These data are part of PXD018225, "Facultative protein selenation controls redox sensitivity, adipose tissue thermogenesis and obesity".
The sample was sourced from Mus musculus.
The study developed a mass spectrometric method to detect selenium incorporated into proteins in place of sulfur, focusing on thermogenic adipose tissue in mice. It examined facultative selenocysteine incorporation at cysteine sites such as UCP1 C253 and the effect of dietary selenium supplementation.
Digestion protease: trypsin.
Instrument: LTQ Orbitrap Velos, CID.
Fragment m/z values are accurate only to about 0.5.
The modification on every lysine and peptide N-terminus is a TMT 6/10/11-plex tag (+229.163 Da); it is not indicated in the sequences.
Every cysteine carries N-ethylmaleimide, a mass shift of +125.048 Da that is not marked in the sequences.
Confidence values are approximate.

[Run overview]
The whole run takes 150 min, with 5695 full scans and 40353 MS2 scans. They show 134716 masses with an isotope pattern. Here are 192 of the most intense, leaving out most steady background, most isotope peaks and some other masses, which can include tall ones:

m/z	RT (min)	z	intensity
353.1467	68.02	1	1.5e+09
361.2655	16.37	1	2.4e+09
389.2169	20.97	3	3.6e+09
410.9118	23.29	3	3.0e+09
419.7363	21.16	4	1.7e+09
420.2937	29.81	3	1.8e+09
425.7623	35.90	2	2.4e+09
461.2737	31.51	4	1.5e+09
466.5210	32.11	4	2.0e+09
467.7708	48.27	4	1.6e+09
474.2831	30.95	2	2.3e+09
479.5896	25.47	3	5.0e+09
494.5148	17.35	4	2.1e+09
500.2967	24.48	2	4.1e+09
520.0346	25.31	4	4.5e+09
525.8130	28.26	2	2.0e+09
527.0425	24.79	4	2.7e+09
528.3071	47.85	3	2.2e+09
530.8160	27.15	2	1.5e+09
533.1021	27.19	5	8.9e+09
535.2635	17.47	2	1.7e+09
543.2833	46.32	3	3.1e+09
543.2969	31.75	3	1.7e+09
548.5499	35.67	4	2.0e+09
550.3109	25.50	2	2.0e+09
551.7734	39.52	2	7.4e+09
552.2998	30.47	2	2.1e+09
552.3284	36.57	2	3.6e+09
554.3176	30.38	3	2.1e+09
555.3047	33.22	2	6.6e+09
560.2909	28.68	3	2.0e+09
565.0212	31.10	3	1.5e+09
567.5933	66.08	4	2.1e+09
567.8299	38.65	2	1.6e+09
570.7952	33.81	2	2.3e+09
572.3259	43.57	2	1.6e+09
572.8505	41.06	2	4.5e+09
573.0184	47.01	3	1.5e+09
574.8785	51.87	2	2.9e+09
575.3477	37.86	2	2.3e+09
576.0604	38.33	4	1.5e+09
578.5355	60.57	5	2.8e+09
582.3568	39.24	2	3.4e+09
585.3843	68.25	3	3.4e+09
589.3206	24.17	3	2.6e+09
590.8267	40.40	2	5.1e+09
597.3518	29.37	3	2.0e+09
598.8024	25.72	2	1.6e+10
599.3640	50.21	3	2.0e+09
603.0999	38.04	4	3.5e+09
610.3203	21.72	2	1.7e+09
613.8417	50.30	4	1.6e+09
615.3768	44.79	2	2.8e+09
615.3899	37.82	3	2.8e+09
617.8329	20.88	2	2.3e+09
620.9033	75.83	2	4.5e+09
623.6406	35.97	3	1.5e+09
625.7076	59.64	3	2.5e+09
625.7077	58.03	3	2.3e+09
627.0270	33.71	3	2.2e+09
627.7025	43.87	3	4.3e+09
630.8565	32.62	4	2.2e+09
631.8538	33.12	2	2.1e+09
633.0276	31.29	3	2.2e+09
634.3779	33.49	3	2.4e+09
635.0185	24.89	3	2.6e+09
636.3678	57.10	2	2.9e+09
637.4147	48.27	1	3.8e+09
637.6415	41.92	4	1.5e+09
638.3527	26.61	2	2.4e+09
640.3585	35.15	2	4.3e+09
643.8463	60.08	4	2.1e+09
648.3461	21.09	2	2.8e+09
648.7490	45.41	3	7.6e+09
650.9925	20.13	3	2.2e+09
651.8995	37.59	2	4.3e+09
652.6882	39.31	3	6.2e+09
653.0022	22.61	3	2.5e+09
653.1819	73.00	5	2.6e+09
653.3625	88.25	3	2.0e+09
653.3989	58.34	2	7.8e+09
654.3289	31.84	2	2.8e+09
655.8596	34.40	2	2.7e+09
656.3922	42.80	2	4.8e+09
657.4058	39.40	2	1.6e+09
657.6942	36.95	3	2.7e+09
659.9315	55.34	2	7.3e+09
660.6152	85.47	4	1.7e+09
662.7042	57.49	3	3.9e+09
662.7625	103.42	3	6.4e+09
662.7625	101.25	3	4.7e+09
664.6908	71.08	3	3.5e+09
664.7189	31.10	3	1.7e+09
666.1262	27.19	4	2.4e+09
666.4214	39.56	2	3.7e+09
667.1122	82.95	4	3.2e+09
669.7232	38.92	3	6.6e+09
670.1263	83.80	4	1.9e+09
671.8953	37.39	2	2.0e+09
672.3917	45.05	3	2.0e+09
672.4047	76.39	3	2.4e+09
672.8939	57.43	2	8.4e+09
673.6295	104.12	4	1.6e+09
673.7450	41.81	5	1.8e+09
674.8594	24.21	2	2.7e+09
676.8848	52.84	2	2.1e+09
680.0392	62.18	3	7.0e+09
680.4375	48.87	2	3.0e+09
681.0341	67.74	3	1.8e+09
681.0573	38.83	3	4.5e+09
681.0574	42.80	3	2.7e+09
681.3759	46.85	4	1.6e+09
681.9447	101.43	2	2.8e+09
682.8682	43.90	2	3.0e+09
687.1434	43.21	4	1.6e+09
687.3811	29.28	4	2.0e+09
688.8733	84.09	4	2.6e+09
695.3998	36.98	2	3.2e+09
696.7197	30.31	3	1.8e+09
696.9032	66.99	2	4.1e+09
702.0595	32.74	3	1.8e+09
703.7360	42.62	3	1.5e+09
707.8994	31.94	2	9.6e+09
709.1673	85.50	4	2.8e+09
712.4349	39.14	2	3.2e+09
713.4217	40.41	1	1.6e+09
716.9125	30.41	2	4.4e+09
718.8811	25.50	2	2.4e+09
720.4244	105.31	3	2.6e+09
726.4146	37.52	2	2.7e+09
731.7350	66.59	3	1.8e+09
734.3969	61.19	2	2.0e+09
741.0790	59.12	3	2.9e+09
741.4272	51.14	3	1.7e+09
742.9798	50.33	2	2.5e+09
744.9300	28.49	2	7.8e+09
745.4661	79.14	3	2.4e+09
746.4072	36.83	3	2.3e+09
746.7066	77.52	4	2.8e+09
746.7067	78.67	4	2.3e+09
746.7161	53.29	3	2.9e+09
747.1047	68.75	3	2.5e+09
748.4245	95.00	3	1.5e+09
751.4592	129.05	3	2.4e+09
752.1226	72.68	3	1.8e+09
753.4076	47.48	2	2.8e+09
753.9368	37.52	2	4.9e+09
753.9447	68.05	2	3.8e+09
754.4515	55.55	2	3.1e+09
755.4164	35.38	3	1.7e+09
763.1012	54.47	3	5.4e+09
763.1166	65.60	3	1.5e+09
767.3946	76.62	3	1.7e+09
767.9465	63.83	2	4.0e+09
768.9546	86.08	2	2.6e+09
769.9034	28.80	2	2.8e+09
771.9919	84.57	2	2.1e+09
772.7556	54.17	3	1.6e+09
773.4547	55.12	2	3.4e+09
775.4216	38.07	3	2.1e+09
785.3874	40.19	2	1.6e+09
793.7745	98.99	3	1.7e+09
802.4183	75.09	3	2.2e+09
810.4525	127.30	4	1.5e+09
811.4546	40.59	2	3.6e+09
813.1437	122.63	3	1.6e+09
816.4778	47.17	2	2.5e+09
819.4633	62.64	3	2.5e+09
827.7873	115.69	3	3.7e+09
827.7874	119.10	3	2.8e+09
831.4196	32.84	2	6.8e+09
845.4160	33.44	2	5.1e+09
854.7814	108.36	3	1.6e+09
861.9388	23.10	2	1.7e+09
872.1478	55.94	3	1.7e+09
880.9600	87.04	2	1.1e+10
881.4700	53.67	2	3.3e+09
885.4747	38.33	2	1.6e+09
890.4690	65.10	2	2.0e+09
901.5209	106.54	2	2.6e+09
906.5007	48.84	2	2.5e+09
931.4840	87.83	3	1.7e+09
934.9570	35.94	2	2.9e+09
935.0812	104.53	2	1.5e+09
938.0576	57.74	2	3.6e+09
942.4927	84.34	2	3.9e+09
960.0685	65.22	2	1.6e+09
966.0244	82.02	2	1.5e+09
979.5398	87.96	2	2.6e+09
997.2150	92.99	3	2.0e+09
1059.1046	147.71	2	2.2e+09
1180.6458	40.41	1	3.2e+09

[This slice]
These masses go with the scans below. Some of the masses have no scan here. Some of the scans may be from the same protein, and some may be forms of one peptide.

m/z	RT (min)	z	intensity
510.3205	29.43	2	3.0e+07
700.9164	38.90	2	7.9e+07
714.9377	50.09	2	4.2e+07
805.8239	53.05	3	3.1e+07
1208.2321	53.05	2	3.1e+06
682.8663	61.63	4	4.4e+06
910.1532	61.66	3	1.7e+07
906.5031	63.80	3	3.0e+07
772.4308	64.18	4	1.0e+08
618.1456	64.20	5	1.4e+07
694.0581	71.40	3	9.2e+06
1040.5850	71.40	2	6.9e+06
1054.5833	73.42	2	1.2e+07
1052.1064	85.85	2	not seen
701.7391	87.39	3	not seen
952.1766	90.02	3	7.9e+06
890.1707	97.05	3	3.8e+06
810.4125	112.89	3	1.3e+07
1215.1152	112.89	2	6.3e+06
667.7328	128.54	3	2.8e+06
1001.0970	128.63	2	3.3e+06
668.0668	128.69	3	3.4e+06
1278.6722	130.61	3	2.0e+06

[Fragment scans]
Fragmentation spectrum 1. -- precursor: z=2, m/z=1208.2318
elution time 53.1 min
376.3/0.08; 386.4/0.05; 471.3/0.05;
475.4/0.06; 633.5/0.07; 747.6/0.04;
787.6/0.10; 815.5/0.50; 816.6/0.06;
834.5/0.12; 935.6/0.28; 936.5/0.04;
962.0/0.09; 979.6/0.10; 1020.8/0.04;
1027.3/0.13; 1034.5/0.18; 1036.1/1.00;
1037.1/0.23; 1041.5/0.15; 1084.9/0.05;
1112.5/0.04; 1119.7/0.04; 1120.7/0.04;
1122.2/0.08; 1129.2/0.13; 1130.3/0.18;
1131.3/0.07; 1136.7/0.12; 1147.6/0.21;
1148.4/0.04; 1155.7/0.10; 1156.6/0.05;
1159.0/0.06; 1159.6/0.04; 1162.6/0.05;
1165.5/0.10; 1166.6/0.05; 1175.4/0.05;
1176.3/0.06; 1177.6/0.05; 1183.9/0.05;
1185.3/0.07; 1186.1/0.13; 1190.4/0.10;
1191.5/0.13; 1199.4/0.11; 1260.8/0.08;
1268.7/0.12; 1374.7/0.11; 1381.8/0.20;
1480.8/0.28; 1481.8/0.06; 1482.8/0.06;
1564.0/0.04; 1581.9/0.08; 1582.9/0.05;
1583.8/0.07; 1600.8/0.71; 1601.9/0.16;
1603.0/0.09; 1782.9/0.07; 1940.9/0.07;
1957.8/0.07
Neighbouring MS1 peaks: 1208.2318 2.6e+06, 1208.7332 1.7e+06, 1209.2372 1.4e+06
Labelled peaks: 376.3 y1 +K, 475.4 y2 +V, 633.5 y4 +GT, 747.6 y5 +N, 834.5 y6 +S, 935.6 y7 +T, 1034.5 y8 +V, 1147.6 y9 +L, 1260.8 y10 +I, 1374.7 y11 +N, 1600.8 y13 +PE, 979.6 y14 2+ +K, 1036.1 y15 2+ +L, 815.5 b3 +DLK, 1041.5 b5 +PE, 1155.7 b6 +N, 1268.7 b7 +I, 1381.8 b8 +L, 1480.8 b9 +V, 1581.9 b10 +T, 1782.9 b12 +SN, 1940.9 b14 +GT, 1583.8 y13-NH3, 1027.3 y15-H2O 2+, 1564.0 b10-H2O, 962.0 b14-H2O 2+, 787.6 a3, 1199.4 precursor-H2O 2+, 816.6 b3 M+1, 936.5 y7 M+1, 1148.4 y9 M+1, 1156.6 b6 M+1, 1481.8 b9 M+1, 1601.9 y13 M+1
Possible peptides:
#1 DLKPENILVTSNGTVK | 99%
Source protein: Cyclin-dependent kinase 4 (Cdk4, P30285)

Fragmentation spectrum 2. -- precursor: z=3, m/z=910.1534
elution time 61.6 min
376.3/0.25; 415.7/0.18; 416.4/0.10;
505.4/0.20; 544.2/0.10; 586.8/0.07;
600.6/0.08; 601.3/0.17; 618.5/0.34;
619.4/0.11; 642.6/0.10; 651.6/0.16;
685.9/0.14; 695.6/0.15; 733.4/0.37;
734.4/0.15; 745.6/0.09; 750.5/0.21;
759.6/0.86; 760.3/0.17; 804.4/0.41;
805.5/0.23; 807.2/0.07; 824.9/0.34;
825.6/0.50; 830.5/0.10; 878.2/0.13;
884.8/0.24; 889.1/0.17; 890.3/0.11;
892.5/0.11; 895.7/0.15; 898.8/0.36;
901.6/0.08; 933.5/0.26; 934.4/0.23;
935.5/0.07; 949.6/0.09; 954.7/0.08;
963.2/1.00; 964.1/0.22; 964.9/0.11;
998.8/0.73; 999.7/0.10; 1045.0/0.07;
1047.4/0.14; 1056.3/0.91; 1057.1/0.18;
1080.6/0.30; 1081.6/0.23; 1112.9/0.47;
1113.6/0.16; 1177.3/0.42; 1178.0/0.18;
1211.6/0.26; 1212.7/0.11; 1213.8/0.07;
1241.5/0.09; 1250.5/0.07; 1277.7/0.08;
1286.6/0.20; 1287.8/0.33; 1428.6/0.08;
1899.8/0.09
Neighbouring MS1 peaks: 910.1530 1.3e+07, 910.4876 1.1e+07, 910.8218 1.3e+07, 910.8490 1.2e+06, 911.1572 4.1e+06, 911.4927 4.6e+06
Labelled peaks: 376.3 y1 +K, 505.4 y2 +E, 618.5 y3 +L, 733.4 y4 +D, 804.4 y5 +A, 933.5 y6 +E, 1080.6 y7 +F, 1211.6 y8 +M, 830.5 b3 +QKD, 415.7 b3 2+, 544.2 b5 2+ +EQ, 651.6 b7 2+ +LT, 759.6 b9 2+ +SE, 824.9 b10 2+ +M, 898.8 b11 2+ +F, 963.2 b12 2+ +E, 998.8 b13 2+ +A, 1056.3 b14 2+ +D, 1112.9 b15 2+ +L, 1177.3 b16 2+ +E, 685.9 b8-H2O 2+, 750.5 b9-H2O 2+, 954.7 b12-NH3 2+, 601.3 y3-NH3 or b6 2+, 619.4 y3 M+1, 734.4 y4 M+1, 805.5 y5 M+1, 1081.6 y7 M+1, 1212.7 y8 M+1
Possible peptides:
#1 QKDEQLTSEMFEADLEK | 99%
Source protein: G kinase-anchoring protein 1 (Gkap1, Q9JMB0)

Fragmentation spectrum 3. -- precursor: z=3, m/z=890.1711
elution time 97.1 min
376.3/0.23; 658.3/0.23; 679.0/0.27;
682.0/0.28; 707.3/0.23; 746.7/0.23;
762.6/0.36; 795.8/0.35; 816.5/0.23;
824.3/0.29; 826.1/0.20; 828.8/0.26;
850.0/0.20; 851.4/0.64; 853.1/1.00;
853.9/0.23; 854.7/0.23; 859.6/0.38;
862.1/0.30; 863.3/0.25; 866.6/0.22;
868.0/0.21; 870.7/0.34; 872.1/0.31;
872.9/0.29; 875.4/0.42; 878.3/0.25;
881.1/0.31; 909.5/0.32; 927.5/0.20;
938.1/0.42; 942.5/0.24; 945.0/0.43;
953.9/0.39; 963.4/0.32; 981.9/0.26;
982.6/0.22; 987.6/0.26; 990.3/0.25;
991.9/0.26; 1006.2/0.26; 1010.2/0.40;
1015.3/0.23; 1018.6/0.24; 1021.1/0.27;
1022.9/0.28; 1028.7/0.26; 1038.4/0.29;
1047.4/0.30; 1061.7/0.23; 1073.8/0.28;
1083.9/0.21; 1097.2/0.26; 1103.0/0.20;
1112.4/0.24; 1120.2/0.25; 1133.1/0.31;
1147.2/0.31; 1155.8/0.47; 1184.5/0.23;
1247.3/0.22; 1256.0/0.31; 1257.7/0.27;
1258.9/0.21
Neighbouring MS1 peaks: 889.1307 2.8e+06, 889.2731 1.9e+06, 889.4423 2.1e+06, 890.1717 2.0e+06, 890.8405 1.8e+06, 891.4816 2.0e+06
Labelled peaks: 376.3 y1 +K, 707.3 y4 +MEA, 851.4 y6 +GS, 1006.2 y15 2+, 1155.8 y17 2+ +WI, 658.3 b3 +EWI, 679.0 b7 2+, 795.8 b9 2+ +FS, 853.1 b11 2+ +GG, 909.5 b12 2+ +I, 938.1 b13 2+ +G, 981.9 b14 2+ +S, 1047.4 b15 2+ +M, 1147.2 b17 2+ +EA, 987.6 a4
Possible peptides:
#1 EWIKPIMFSGGIGSMEAK | 99%
Source protein: Phosphoribosylformylglycinamidine synthase (Pfas, Q5SUR0)

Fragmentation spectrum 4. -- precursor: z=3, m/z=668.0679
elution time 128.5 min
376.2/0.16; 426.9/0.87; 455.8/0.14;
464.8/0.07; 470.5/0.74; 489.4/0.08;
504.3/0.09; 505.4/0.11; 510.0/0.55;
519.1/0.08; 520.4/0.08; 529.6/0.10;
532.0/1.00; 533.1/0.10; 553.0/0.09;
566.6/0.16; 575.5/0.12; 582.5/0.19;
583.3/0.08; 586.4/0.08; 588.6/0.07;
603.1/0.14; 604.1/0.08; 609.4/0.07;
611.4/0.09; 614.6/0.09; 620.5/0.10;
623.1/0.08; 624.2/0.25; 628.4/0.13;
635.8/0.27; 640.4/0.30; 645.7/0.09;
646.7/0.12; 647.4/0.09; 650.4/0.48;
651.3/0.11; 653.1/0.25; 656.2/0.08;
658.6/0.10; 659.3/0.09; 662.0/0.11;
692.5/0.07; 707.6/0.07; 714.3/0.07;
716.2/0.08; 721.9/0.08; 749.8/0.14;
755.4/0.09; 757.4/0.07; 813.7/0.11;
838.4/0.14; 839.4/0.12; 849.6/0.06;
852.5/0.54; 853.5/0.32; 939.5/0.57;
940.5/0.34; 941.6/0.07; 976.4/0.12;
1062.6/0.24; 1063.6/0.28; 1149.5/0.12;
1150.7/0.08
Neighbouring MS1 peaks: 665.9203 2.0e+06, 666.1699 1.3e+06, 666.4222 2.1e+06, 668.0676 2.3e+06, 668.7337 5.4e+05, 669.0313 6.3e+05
Labelled peaks: 755.4 y7, 852.5 y8 +P, 426.9 y8 2+, 1062.6 y10 +PL, 532.0 y10 2+, 582.5 y11 2+ +T, 628.4 b3 +IGC, 838.4 b5 +PL, 939.5 b6 +T, 1149.5 b8 +PL, 575.5 b8 2+, 721.9 b11 2+ +PPV, 662.0 precursor-H2O 3+, 853.5 y8 M+1, 940.5 b6 M+1, 1150.7 b8 M+1
Possible peptides:
#1 IGCPLTPLPPVSIAIR with an M+1 precursor | 90%
Source protein: Rab3 GTPase-activating protein catalytic subunit (Rab3gap1, Q80UJ7)

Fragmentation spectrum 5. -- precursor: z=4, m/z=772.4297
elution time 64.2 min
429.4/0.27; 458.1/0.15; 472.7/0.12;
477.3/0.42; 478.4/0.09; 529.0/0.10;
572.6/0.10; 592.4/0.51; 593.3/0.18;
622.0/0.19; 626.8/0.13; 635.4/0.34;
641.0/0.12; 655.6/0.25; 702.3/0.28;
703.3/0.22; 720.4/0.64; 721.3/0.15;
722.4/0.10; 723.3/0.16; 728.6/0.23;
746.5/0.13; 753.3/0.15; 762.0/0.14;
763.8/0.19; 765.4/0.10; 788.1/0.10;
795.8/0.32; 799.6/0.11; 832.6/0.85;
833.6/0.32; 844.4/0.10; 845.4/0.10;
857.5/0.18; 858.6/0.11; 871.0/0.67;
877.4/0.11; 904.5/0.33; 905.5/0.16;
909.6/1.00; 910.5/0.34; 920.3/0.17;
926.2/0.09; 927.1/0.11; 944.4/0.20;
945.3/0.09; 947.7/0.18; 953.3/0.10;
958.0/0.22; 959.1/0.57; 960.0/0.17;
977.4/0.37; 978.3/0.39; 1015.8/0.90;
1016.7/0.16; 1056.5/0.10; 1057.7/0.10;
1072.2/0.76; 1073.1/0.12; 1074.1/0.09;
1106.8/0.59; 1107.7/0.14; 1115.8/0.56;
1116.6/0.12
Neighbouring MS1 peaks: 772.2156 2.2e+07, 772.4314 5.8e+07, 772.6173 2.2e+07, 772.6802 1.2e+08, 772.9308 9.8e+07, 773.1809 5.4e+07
Labelled peaks: 477.3 y2 +TK, 592.4 y3 +D, 720.4 y4 +Q, 857.5 y5 +H, 944.4 y6 +S, 472.7 y6 2+, 1057.7 y7 +L, 635.4 y9 2+ +VL, 795.8 y17 3+, 904.5 b6, 788.1 b10 2+, 909.6 b12 2+ +QD, 959.1 b13 2+ +V, 1015.8 b14 2+ +L, 1072.2 b15 2+ +L, 1115.8 b16 2+ +S, 832.6 b18 3+ +HQ, 871.0 b19 3+ +D, 1106.8 b16-H2O 2+, 702.3 b4 or y4-H2O, 478.4 y2 M+1, 593.3 y3 M+1, 721.3 y4 M+1, 858.6 y5 M+1, 905.5 b6 M+1, 945.3 y6 M+1
Possible peptides:
#1 VEMLMAPSKEQDVLLSHQDTK | 99%
Source protein: Kinectin (Ktn1, Q61595)

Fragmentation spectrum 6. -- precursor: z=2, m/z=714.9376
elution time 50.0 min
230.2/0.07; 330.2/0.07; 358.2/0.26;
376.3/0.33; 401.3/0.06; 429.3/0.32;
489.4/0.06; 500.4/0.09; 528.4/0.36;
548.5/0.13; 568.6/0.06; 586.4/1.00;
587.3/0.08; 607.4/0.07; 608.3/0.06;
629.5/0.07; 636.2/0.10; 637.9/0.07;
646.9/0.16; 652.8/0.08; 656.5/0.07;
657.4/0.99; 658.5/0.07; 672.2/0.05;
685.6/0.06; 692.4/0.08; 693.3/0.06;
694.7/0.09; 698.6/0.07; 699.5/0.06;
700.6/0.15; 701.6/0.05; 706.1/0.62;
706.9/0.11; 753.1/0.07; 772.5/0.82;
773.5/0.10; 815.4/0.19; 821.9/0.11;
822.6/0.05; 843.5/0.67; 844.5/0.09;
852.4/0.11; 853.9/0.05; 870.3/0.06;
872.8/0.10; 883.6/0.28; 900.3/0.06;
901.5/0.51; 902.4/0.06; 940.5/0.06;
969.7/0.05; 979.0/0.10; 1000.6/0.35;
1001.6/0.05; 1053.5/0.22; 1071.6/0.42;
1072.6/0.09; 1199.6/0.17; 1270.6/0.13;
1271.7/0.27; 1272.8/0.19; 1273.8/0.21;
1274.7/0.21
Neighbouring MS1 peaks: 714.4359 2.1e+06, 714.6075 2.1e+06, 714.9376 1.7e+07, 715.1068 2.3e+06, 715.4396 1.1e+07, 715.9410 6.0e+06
Labelled peaks: 376.3 y1 +K, 489.4 y2 +L, 586.4 y3 +P, 772.5 y4 +W, 901.5 y5 +E, 1000.6 y6 +V, 1071.6 y7 +A, 358.2 b1 +Q, 429.3 b2 +A, 528.4 b3 +V, 657.4 b4 +E, 843.5 b5 +W, 940.5 b6 +P, 1053.5 b7 +L, 883.6 y5-H2O, 330.2 a1, 401.3 a2, 500.4 a3, 815.4 a5, 706.1 precursor-H2O 2+, 587.3 y3 M+1, 658.5 b4 M+1, 773.5 y4 M+1, 844.5 b5 M+1, 902.4 y5 M+1, 1001.6 y6 M+1, 1072.6 y7 M+1
Possible peptides:
#1 QAVEWPLK | 99%
Source protein: ATPase family gene 2 protein homolog A (Afg2a, Q3UMC0)

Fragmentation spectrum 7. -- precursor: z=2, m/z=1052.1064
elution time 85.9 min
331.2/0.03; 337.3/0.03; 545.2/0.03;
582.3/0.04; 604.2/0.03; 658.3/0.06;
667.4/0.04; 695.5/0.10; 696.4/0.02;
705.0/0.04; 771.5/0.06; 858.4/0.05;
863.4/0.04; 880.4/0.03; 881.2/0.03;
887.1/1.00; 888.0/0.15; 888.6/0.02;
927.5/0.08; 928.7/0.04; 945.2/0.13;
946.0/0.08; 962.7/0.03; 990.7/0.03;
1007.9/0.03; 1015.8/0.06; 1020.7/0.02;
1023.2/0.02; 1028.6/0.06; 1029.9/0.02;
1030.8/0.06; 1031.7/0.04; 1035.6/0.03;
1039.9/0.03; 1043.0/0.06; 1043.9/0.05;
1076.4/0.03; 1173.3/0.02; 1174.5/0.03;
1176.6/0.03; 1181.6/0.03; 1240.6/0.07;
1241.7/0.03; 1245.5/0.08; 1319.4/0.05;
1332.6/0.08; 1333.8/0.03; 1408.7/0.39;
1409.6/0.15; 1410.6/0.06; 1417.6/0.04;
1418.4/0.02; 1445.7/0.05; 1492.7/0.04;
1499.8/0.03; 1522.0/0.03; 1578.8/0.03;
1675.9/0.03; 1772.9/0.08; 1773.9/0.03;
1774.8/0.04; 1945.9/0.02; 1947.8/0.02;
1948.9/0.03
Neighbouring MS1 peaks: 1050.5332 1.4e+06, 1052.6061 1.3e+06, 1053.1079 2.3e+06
Labelled peaks: 604.2 y2 +CK, 927.5 y5 +PLL, 1240.6 y8 +PSE, 1408.7 y10 +PA, 705.0 y10 2+, 1578.8 y12 +GI, 1675.9 y13 +P, 1772.9 y14 +P, 887.1 y14 2+, 331.2 b1 +T, 582.3 b4 +PPG, 695.5 b5 +I, 863.4 b7 +PA, 1176.6 b10 +PSE, 1499.8 b13 +PLL, 667.4 a5, 696.4 b5 M+1, 928.7 y5 M+1, 1241.7 y8 M+1, 1409.6 y10 M+1, 1773.9 y14 M+1
Possible peptides:
#1 TPPGIPAPSEPLLCK | 99%
Source protein: RNA-binding motif, single-stranded-interacting protein 3 (Rbms3, Q8BWL5)

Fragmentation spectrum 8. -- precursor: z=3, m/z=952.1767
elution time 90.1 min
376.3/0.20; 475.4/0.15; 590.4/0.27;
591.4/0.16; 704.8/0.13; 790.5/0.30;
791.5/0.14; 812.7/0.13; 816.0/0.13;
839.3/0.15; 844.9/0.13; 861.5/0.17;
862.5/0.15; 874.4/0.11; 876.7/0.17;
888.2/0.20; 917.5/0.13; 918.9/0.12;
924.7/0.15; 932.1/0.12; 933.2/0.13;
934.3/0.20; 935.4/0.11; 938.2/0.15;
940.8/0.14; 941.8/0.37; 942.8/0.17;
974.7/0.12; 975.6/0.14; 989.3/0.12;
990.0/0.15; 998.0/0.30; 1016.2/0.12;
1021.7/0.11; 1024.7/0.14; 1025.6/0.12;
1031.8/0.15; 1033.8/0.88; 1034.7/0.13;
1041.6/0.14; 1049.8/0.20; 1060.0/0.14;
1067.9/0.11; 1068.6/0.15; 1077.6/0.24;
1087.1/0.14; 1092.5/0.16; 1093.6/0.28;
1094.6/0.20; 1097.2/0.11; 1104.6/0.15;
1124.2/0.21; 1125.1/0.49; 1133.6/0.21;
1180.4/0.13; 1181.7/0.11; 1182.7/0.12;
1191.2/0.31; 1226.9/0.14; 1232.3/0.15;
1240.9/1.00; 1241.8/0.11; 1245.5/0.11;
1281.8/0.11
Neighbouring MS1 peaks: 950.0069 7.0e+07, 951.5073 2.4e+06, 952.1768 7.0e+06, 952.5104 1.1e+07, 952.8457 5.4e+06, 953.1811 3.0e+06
Labelled peaks: 376.3 y1 +K, 475.4 y2 +V, 590.4 y3 +D, 790.5 y5 +SL, 861.5 y6 +A, 917.5 y15 2+, 1104.6 y18 2+ +NFL, 1092.5 b8, 876.7 b14 2+, 932.1 b15-H2O 2+, 1124.2 b19-H2O 2+, 791.5 y5 M+1
Possible peptides:
#1 AQMSNFLASTTNQQEIASLDVK | 90%
Source protein: SWI/SNF-related matrix-associated actin-dependent regulator of chromatin subfamily D member 2 (Smarcd2, Q99JR8)

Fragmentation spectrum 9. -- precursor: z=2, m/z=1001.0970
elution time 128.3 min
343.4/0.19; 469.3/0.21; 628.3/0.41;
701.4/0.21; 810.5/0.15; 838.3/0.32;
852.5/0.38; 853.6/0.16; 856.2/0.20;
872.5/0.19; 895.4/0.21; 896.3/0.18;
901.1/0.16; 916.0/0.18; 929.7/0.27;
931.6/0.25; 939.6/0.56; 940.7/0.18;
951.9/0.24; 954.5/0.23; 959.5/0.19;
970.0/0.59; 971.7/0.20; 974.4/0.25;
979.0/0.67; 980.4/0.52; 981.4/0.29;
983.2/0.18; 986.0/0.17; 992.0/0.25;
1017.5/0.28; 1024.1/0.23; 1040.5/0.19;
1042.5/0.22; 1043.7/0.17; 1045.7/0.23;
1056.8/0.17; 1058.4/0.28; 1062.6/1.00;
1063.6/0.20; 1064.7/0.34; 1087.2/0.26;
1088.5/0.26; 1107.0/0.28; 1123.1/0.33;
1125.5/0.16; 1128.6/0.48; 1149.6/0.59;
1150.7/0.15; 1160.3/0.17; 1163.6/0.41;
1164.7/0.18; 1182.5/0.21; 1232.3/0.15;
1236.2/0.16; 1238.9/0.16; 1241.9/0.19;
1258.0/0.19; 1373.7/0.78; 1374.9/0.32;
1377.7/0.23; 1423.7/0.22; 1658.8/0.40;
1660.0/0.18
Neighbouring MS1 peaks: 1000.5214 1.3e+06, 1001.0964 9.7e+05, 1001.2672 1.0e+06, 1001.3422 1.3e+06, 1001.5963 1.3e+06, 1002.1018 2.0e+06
Labelled peaks: 852.5 y8, 1062.6 y10 +PL, 1163.6 y11 +T, 1373.7 y13 +PL, 1658.8 y15 +GC, 343.4 b1 +I, 628.3 b3 +GC, 838.3 b5 +PL, 939.6 b6 +T, 1149.6 b8 +PL, 1045.7 y10-NH3, 810.5 a5, 992.0 precursor-H2O 2+, 853.6 y8 M+1, 940.7 b6 M+1, 1063.6 y10 M+1, 1150.7 b8 M+1, 1164.7 y11 M+1, 1374.9 y13 M+1
Possible peptides:
#1 IGCPLTPLPPVSIAIR | 90%
Source protein: Rab3 GTPase-activating protein catalytic subunit (Rab3gap1, Q80UJ7)

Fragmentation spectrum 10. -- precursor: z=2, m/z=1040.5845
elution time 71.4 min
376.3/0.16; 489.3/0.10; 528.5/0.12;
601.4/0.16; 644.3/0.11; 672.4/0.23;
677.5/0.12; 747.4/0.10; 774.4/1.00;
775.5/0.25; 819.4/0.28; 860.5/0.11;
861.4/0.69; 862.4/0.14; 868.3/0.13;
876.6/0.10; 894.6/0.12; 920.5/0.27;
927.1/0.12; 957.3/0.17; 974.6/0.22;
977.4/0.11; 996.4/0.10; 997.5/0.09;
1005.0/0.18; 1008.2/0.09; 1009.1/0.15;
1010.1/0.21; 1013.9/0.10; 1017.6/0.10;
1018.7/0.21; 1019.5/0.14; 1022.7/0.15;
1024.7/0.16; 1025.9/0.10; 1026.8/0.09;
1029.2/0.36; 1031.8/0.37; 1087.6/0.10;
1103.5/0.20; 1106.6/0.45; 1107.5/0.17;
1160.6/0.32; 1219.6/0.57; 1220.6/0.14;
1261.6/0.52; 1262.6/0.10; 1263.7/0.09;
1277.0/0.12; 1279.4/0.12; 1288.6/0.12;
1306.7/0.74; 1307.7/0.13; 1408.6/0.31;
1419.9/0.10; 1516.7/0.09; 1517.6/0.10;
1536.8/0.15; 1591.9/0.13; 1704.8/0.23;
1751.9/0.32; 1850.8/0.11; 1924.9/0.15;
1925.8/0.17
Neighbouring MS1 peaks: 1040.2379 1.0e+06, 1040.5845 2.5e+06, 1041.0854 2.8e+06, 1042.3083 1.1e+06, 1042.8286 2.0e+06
Labelled peaks: 376.3 y1 +K, 489.3 y2 +I, 677.5 y4 +GM, 774.4 y5 +P, 861.4 y6 +S, 974.6 y7 +I, 1103.5 y8 +E, 1160.6 y9 +G, 1261.6 y10 +T, 1408.6 y11 +F, 1536.8 y13 +GA, 1751.9 y15 +TN, 876.6 y15 2+, 601.4 b4, 672.4 b5 +A, 819.4 b6 +F, 920.5 b7 +T, 977.4 b8 +G, 1106.6 b9 +E, 1219.6 b10 +I, 1306.7 b11 +S, 1591.9 b14 +PGM, 1704.8 b15 +I, 1288.6 b11-H2O, 644.3 a5, 1031.8 precursor-H2O 2+, 775.5 y5 M+1, 862.4 y6 M+1, 1107.5 b9 M+1, 1220.6 b10 M+1, 1262.6 y10 M+1, 1307.7 b11 M+1
Possible peptides:
#1 VTNGAFTGEISPGMIK | 99%
Source protein: Triosephosphate isomerase (Tpi1, P17751)

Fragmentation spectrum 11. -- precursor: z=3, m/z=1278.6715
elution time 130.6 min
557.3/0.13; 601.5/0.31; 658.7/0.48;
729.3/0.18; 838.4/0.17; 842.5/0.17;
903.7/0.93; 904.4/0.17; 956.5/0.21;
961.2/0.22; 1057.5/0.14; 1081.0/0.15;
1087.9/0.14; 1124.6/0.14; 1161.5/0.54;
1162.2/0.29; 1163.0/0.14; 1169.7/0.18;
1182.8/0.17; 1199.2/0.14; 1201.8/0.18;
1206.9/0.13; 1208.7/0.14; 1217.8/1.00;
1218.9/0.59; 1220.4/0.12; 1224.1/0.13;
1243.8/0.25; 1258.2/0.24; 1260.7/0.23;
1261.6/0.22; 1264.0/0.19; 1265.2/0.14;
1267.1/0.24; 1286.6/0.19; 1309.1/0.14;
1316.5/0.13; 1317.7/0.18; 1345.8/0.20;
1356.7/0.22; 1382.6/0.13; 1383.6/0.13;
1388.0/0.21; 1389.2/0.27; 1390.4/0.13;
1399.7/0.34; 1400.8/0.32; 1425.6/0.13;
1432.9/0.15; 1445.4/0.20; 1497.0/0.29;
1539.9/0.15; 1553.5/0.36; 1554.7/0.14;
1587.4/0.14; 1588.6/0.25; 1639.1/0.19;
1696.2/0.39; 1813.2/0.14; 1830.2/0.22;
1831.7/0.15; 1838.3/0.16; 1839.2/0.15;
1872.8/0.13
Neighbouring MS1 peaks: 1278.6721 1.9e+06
Labelled peaks: 601.5 y7 2+, 903.7 y12 2+, 961.2 y13 2+ +D, 1217.8 y18 2+, 1588.6 y25 2+, 1639.1 y26 2+ +T, 1696.2 y27 2+ +N, 557.3 b3 +NVN, 729.3 b5 +TA, 842.5 b6 +L, 956.5 b7 +N, 1057.5 b8 +T, 1286.6 b10 +TQ, 1399.7 b11 +I, 658.7 y8 2+ or b4, 1201.8 y7 or b20 2+, 1400.8 b11 M+1
Possible peptides:
#1 NVNTALNTTQIPSSIEDIFNDDRCINITK with an M+1 precursor | 65%
#2 NVNTALNTTQIPSSIEDIFNDDRCIN[+0.9840]ITK | 10%
#3 NVNTALNTTQIPSSIEDIFN[+0.9840]DDRCINITK | 5%
Source protein: NEDD8-activating enzyme E1 regulatory subunit (Nae1, Q8VBW6)

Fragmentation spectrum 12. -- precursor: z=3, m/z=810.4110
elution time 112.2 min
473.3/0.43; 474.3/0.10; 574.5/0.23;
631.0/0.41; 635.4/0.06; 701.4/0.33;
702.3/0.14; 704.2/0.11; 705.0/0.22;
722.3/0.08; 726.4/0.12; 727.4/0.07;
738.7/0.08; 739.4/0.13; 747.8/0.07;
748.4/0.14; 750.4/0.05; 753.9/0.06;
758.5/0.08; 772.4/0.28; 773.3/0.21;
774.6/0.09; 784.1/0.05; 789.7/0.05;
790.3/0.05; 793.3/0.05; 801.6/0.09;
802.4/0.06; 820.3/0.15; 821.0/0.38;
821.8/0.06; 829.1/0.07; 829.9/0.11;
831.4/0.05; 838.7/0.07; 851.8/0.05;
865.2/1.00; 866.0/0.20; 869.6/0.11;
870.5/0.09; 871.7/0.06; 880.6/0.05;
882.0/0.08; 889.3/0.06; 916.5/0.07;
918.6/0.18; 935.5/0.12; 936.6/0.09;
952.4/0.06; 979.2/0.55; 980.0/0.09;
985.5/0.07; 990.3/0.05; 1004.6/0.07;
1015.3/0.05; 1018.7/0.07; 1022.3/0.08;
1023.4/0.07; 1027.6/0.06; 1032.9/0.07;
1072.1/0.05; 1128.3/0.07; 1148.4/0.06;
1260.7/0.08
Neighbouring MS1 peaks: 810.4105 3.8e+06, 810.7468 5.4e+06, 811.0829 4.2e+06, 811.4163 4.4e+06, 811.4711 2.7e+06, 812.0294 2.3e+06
Labelled peaks: 473.3 y2 +PK, 701.4 y3 +C, 772.4 y4 +A, 935.5 y5 +Y, 1072.1 y15 2+, 726.4 b5, 889.3 b6 +Y, 574.5 b8 2+ +EE, 1260.7 b9 +L, 631.0 b9 2+, 704.2 b10 2+ +F, 865.2 b13 2+ +SYA, 979.2 b14 2+ +C, 1027.6 b15 2+ +P, 474.3 y2 M+1, 702.3 y3 M+1, 727.4 b5 M+1, 936.6 y5 M+1
Possible peptides:
#1 GDPQVYEELFSYACPK | 99%
Source protein: Eukaryotic translation initiation factor 3 subunit L (Eif3l, Q8QZY1)

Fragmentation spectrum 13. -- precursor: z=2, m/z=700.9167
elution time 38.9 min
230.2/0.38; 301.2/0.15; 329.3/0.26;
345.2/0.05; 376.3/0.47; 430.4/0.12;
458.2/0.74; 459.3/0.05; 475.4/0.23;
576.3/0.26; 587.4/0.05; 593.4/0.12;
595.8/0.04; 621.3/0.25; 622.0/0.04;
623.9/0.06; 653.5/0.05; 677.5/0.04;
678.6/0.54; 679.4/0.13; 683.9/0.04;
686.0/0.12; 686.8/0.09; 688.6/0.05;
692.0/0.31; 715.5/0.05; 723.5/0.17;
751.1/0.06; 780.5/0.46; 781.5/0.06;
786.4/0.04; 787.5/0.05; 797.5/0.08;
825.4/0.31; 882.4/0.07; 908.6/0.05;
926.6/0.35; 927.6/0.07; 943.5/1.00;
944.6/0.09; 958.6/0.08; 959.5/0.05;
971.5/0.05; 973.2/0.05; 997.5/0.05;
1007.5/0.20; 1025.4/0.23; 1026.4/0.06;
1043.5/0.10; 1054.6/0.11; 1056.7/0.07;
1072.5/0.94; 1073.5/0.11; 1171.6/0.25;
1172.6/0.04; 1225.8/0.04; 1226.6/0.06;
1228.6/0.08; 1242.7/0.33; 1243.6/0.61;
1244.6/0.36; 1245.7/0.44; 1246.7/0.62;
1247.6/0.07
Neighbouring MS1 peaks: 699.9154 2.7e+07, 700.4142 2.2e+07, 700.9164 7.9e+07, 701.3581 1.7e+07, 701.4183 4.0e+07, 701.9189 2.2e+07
Labelled peaks: 376.3 y1 +K, 475.4 y2 +V, 576.3 y3 +T, 723.5 y4 +F, 780.5 y5 +G, 943.5 y6 +Y, 1072.5 y7 +E, 329.3 b1 +V, 458.2 b2 +E, 621.3 b3 +Y, 825.4 b5 +GF, 926.6 b6 +T, 1025.4 b7 +V, 1054.6 y7-H2O, 908.6 b6-H2O, 1007.5 b7-H2O, 301.2 a1, 430.4 a2, 593.4 a3, 997.5 a7, 692.0 precursor-H2O 2+, 459.3 b2 M+1, 781.5 y5 M+1, 927.6 b6 M+1, 944.6 y6 M+1, 1026.4 b7 M+1, 1073.5 y7 M+1
Possible peptides:
#1 VEYGFTVK | 99%
Source protein: Complement C4-B (C4b, P01029) (or a close relative)

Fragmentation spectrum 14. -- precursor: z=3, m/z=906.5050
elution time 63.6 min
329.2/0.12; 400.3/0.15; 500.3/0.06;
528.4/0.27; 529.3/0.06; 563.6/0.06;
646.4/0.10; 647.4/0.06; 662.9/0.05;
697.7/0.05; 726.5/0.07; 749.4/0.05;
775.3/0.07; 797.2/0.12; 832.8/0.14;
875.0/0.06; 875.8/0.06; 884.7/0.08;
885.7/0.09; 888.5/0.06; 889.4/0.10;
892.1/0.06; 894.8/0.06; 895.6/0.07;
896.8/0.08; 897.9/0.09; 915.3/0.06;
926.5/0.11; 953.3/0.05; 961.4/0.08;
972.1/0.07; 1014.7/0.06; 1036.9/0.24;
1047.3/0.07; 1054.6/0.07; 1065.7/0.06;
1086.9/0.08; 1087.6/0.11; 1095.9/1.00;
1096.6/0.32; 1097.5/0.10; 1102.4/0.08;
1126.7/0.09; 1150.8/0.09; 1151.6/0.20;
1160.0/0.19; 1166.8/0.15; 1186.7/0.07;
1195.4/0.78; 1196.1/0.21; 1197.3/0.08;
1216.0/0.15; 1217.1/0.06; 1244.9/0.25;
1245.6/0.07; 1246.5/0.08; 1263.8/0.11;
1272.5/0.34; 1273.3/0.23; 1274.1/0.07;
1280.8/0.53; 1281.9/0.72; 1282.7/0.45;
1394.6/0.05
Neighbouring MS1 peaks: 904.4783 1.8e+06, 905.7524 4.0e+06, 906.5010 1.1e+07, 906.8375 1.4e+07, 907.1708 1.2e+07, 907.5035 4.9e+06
Labelled peaks: 646.4 y5, 775.3 y6 +E, 889.4 y7 +N, 832.8 y12 2+, 896.8 y13 2+ +Q, 1047.3 y16 2+ +TAE, 1095.9 y17 2+ +P, 1160.0 y18 2+ +Q, 1195.4 y19 2+ +A, 329.2 b1 +V, 400.3 b2 +A, 528.4 b3 +Q, 726.5 b5 +PT, 926.5 b7 +AE, 1054.6 b8 +Q, 662.9 b11 2+ +AQA, 972.1 b14 2+ +FKN, 1036.9 b15 2+ +E, 1102.4 b16 2+ +M, 1216.0 b18 2+ +QV, 1272.5 b19 2+ +L, 1150.8 y18-H2O 2+, 500.3 a3, 797.2 y11 2+ or y19 3+, 529.3 b3 M+1
Possible peptides:
#1 VAQPTAEQAQAFKNEMQVLR | 99%
Source protein: Serine/threonine-protein kinase A-Raf (Araf, P04627)

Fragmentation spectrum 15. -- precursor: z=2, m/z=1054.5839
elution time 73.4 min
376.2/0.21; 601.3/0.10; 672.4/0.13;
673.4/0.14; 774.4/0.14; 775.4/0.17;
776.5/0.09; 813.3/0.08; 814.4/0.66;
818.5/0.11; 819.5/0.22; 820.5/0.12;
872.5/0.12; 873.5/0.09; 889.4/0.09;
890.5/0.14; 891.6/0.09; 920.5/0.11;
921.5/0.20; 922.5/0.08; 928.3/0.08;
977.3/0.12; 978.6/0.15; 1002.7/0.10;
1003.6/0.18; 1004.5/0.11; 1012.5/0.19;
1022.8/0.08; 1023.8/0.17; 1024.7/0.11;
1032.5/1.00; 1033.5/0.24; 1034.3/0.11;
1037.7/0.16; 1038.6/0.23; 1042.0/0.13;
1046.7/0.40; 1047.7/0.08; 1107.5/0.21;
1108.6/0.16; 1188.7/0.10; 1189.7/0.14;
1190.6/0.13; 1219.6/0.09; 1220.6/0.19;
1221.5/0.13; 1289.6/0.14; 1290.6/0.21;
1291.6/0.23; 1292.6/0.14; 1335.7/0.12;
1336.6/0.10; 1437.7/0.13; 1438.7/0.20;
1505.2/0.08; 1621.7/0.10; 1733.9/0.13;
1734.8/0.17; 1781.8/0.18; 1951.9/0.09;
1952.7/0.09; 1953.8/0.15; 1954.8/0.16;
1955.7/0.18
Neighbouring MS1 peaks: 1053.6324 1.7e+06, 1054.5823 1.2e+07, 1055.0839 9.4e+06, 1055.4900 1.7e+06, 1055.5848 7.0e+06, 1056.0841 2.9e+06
Labelled peaks: 376.2 y1 +K, 774.4 y5, 889.4 y6 +S[+27.9949], 1002.7 y7 +I, 1188.7 y9 +GE, 1289.6 y10 +T, 890.5 y15 2+, 601.3 b4, 672.4 b5 +A, 819.5 b6 +F, 920.5 b7 +T, 1219.6 b10 +GEI, 872.5 y6-NH3, 820.5 b6 M+1
Possible peptides:
#1 VTNGAFTGEIS[+27.9949]PGMIK | 40%
Source protein: Triosephosphate isomerase (Tpi1, P17751), if the peptide is right

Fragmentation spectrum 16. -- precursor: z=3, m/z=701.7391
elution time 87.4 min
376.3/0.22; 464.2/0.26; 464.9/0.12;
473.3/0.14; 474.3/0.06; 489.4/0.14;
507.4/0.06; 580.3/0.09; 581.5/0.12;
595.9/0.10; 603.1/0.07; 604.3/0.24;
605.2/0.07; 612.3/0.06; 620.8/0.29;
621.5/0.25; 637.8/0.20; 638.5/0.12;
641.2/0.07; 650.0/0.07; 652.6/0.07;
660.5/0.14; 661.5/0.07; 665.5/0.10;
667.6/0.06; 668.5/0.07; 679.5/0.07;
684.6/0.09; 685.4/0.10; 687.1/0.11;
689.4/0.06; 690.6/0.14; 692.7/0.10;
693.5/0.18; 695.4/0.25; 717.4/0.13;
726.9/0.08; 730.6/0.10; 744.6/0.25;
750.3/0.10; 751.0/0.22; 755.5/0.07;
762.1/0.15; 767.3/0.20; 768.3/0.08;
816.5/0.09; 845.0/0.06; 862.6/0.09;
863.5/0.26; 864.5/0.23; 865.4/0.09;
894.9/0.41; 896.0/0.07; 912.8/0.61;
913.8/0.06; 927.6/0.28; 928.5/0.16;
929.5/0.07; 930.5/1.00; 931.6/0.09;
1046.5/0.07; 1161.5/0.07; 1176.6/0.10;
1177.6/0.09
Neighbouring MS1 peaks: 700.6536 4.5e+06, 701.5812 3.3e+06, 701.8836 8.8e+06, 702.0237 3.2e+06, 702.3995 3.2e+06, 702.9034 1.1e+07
The same neutral mass as scan 7, at another charge, but 2 min later. Recurring here: that scan's b5, b7, b10, y2 and y5.
Labelled peaks: 376.3 y1 +K, 604.3 y2 +C, 717.4 y3 +L, 927.6 y5 +PL, 620.8 y8 2+ +PSE, 695.4 b5, 863.5 b7 +PA, 1176.6 b10 +PSE, 507.4 b3-H2O, 605.2 y2 M+1, 928.5 y5 M+1, 1177.6 b10 M+1
Possible peptides:
#1 TPPGIPAPSEPLLCK | 90%
Source protein: RNA-binding motif, single-stranded-interacting protein 3 (Rbms3, Q8BWL5)

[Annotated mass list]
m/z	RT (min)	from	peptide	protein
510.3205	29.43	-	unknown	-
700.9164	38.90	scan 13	VEYGFTVK	C4b (or a close relative)
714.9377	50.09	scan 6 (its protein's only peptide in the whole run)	QAVEWPLK	Afg2a (rests on one peptide)
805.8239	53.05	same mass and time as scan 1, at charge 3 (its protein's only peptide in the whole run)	DLKPENILVTSNGTVK	Cdk4 (rests on one peptide)
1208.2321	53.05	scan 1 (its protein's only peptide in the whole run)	DLKPENILVTSNGTVK	Cdk4 (rests on one peptide)
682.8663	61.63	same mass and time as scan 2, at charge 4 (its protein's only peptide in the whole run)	QKDEQLTSEMFEADLEK	Gkap1 (rests on one peptide)
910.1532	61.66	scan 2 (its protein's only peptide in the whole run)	QKDEQLTSEMFEADLEK	Gkap1 (rests on one peptide)
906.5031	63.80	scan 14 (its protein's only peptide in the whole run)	VAQPTAEQAQAFKNEMQVLR	Araf (rests on one peptide)
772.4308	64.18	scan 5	VEMLMAPSKEQDVLLSHQDTK	Ktn1
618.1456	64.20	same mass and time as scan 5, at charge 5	VEMLMAPSKEQDVLLSHQDTK	Ktn1
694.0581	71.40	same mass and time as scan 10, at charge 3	VTNGAFTGEISPGMIK	Tpi1
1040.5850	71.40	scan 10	VTNGAFTGEISPGMIK	Tpi1
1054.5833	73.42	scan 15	VTNGAFTGEIS[+27.9949]PGMIK (only a guess)	Tpi1, if the peptide is right
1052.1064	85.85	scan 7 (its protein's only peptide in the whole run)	TPPGIPAPSEPLLCK	Rbms3 (rests on one peptide)
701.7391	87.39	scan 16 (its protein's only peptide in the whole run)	TPPGIPAPSEPLLCK	Rbms3 (rests on one peptide)
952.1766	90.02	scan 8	AQMSNFLASTTNQQEIASLDVK	Smarcd2
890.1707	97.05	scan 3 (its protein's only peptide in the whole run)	EWIKPIMFSGGIGSMEAK	Pfas (rests on one peptide)
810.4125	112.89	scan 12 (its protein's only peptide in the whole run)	GDPQVYEELFSYACPK	Eif3l (rests on one peptide)
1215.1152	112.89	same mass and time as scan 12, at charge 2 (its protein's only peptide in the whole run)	GDPQVYEELFSYACPK	Eif3l (rests on one peptide)
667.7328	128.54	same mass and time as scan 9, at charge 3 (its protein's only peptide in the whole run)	IGCPLTPLPPVSIAIR	Rab3gap1 (rests on one peptide)
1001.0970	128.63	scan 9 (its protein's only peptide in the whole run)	IGCPLTPLPPVSIAIR	Rab3gap1 (rests on one peptide)
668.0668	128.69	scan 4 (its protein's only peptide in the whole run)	IGCPLTPLPPVSIAIR with an M+1 precursor	Rab3gap1 (rests on one peptide)
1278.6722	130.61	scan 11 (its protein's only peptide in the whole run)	NVNTALNTTQIPSSIEDIFNDDRCINITK with an M+1 precursor (modification uncertain)	Nae1 (rests on one peptide)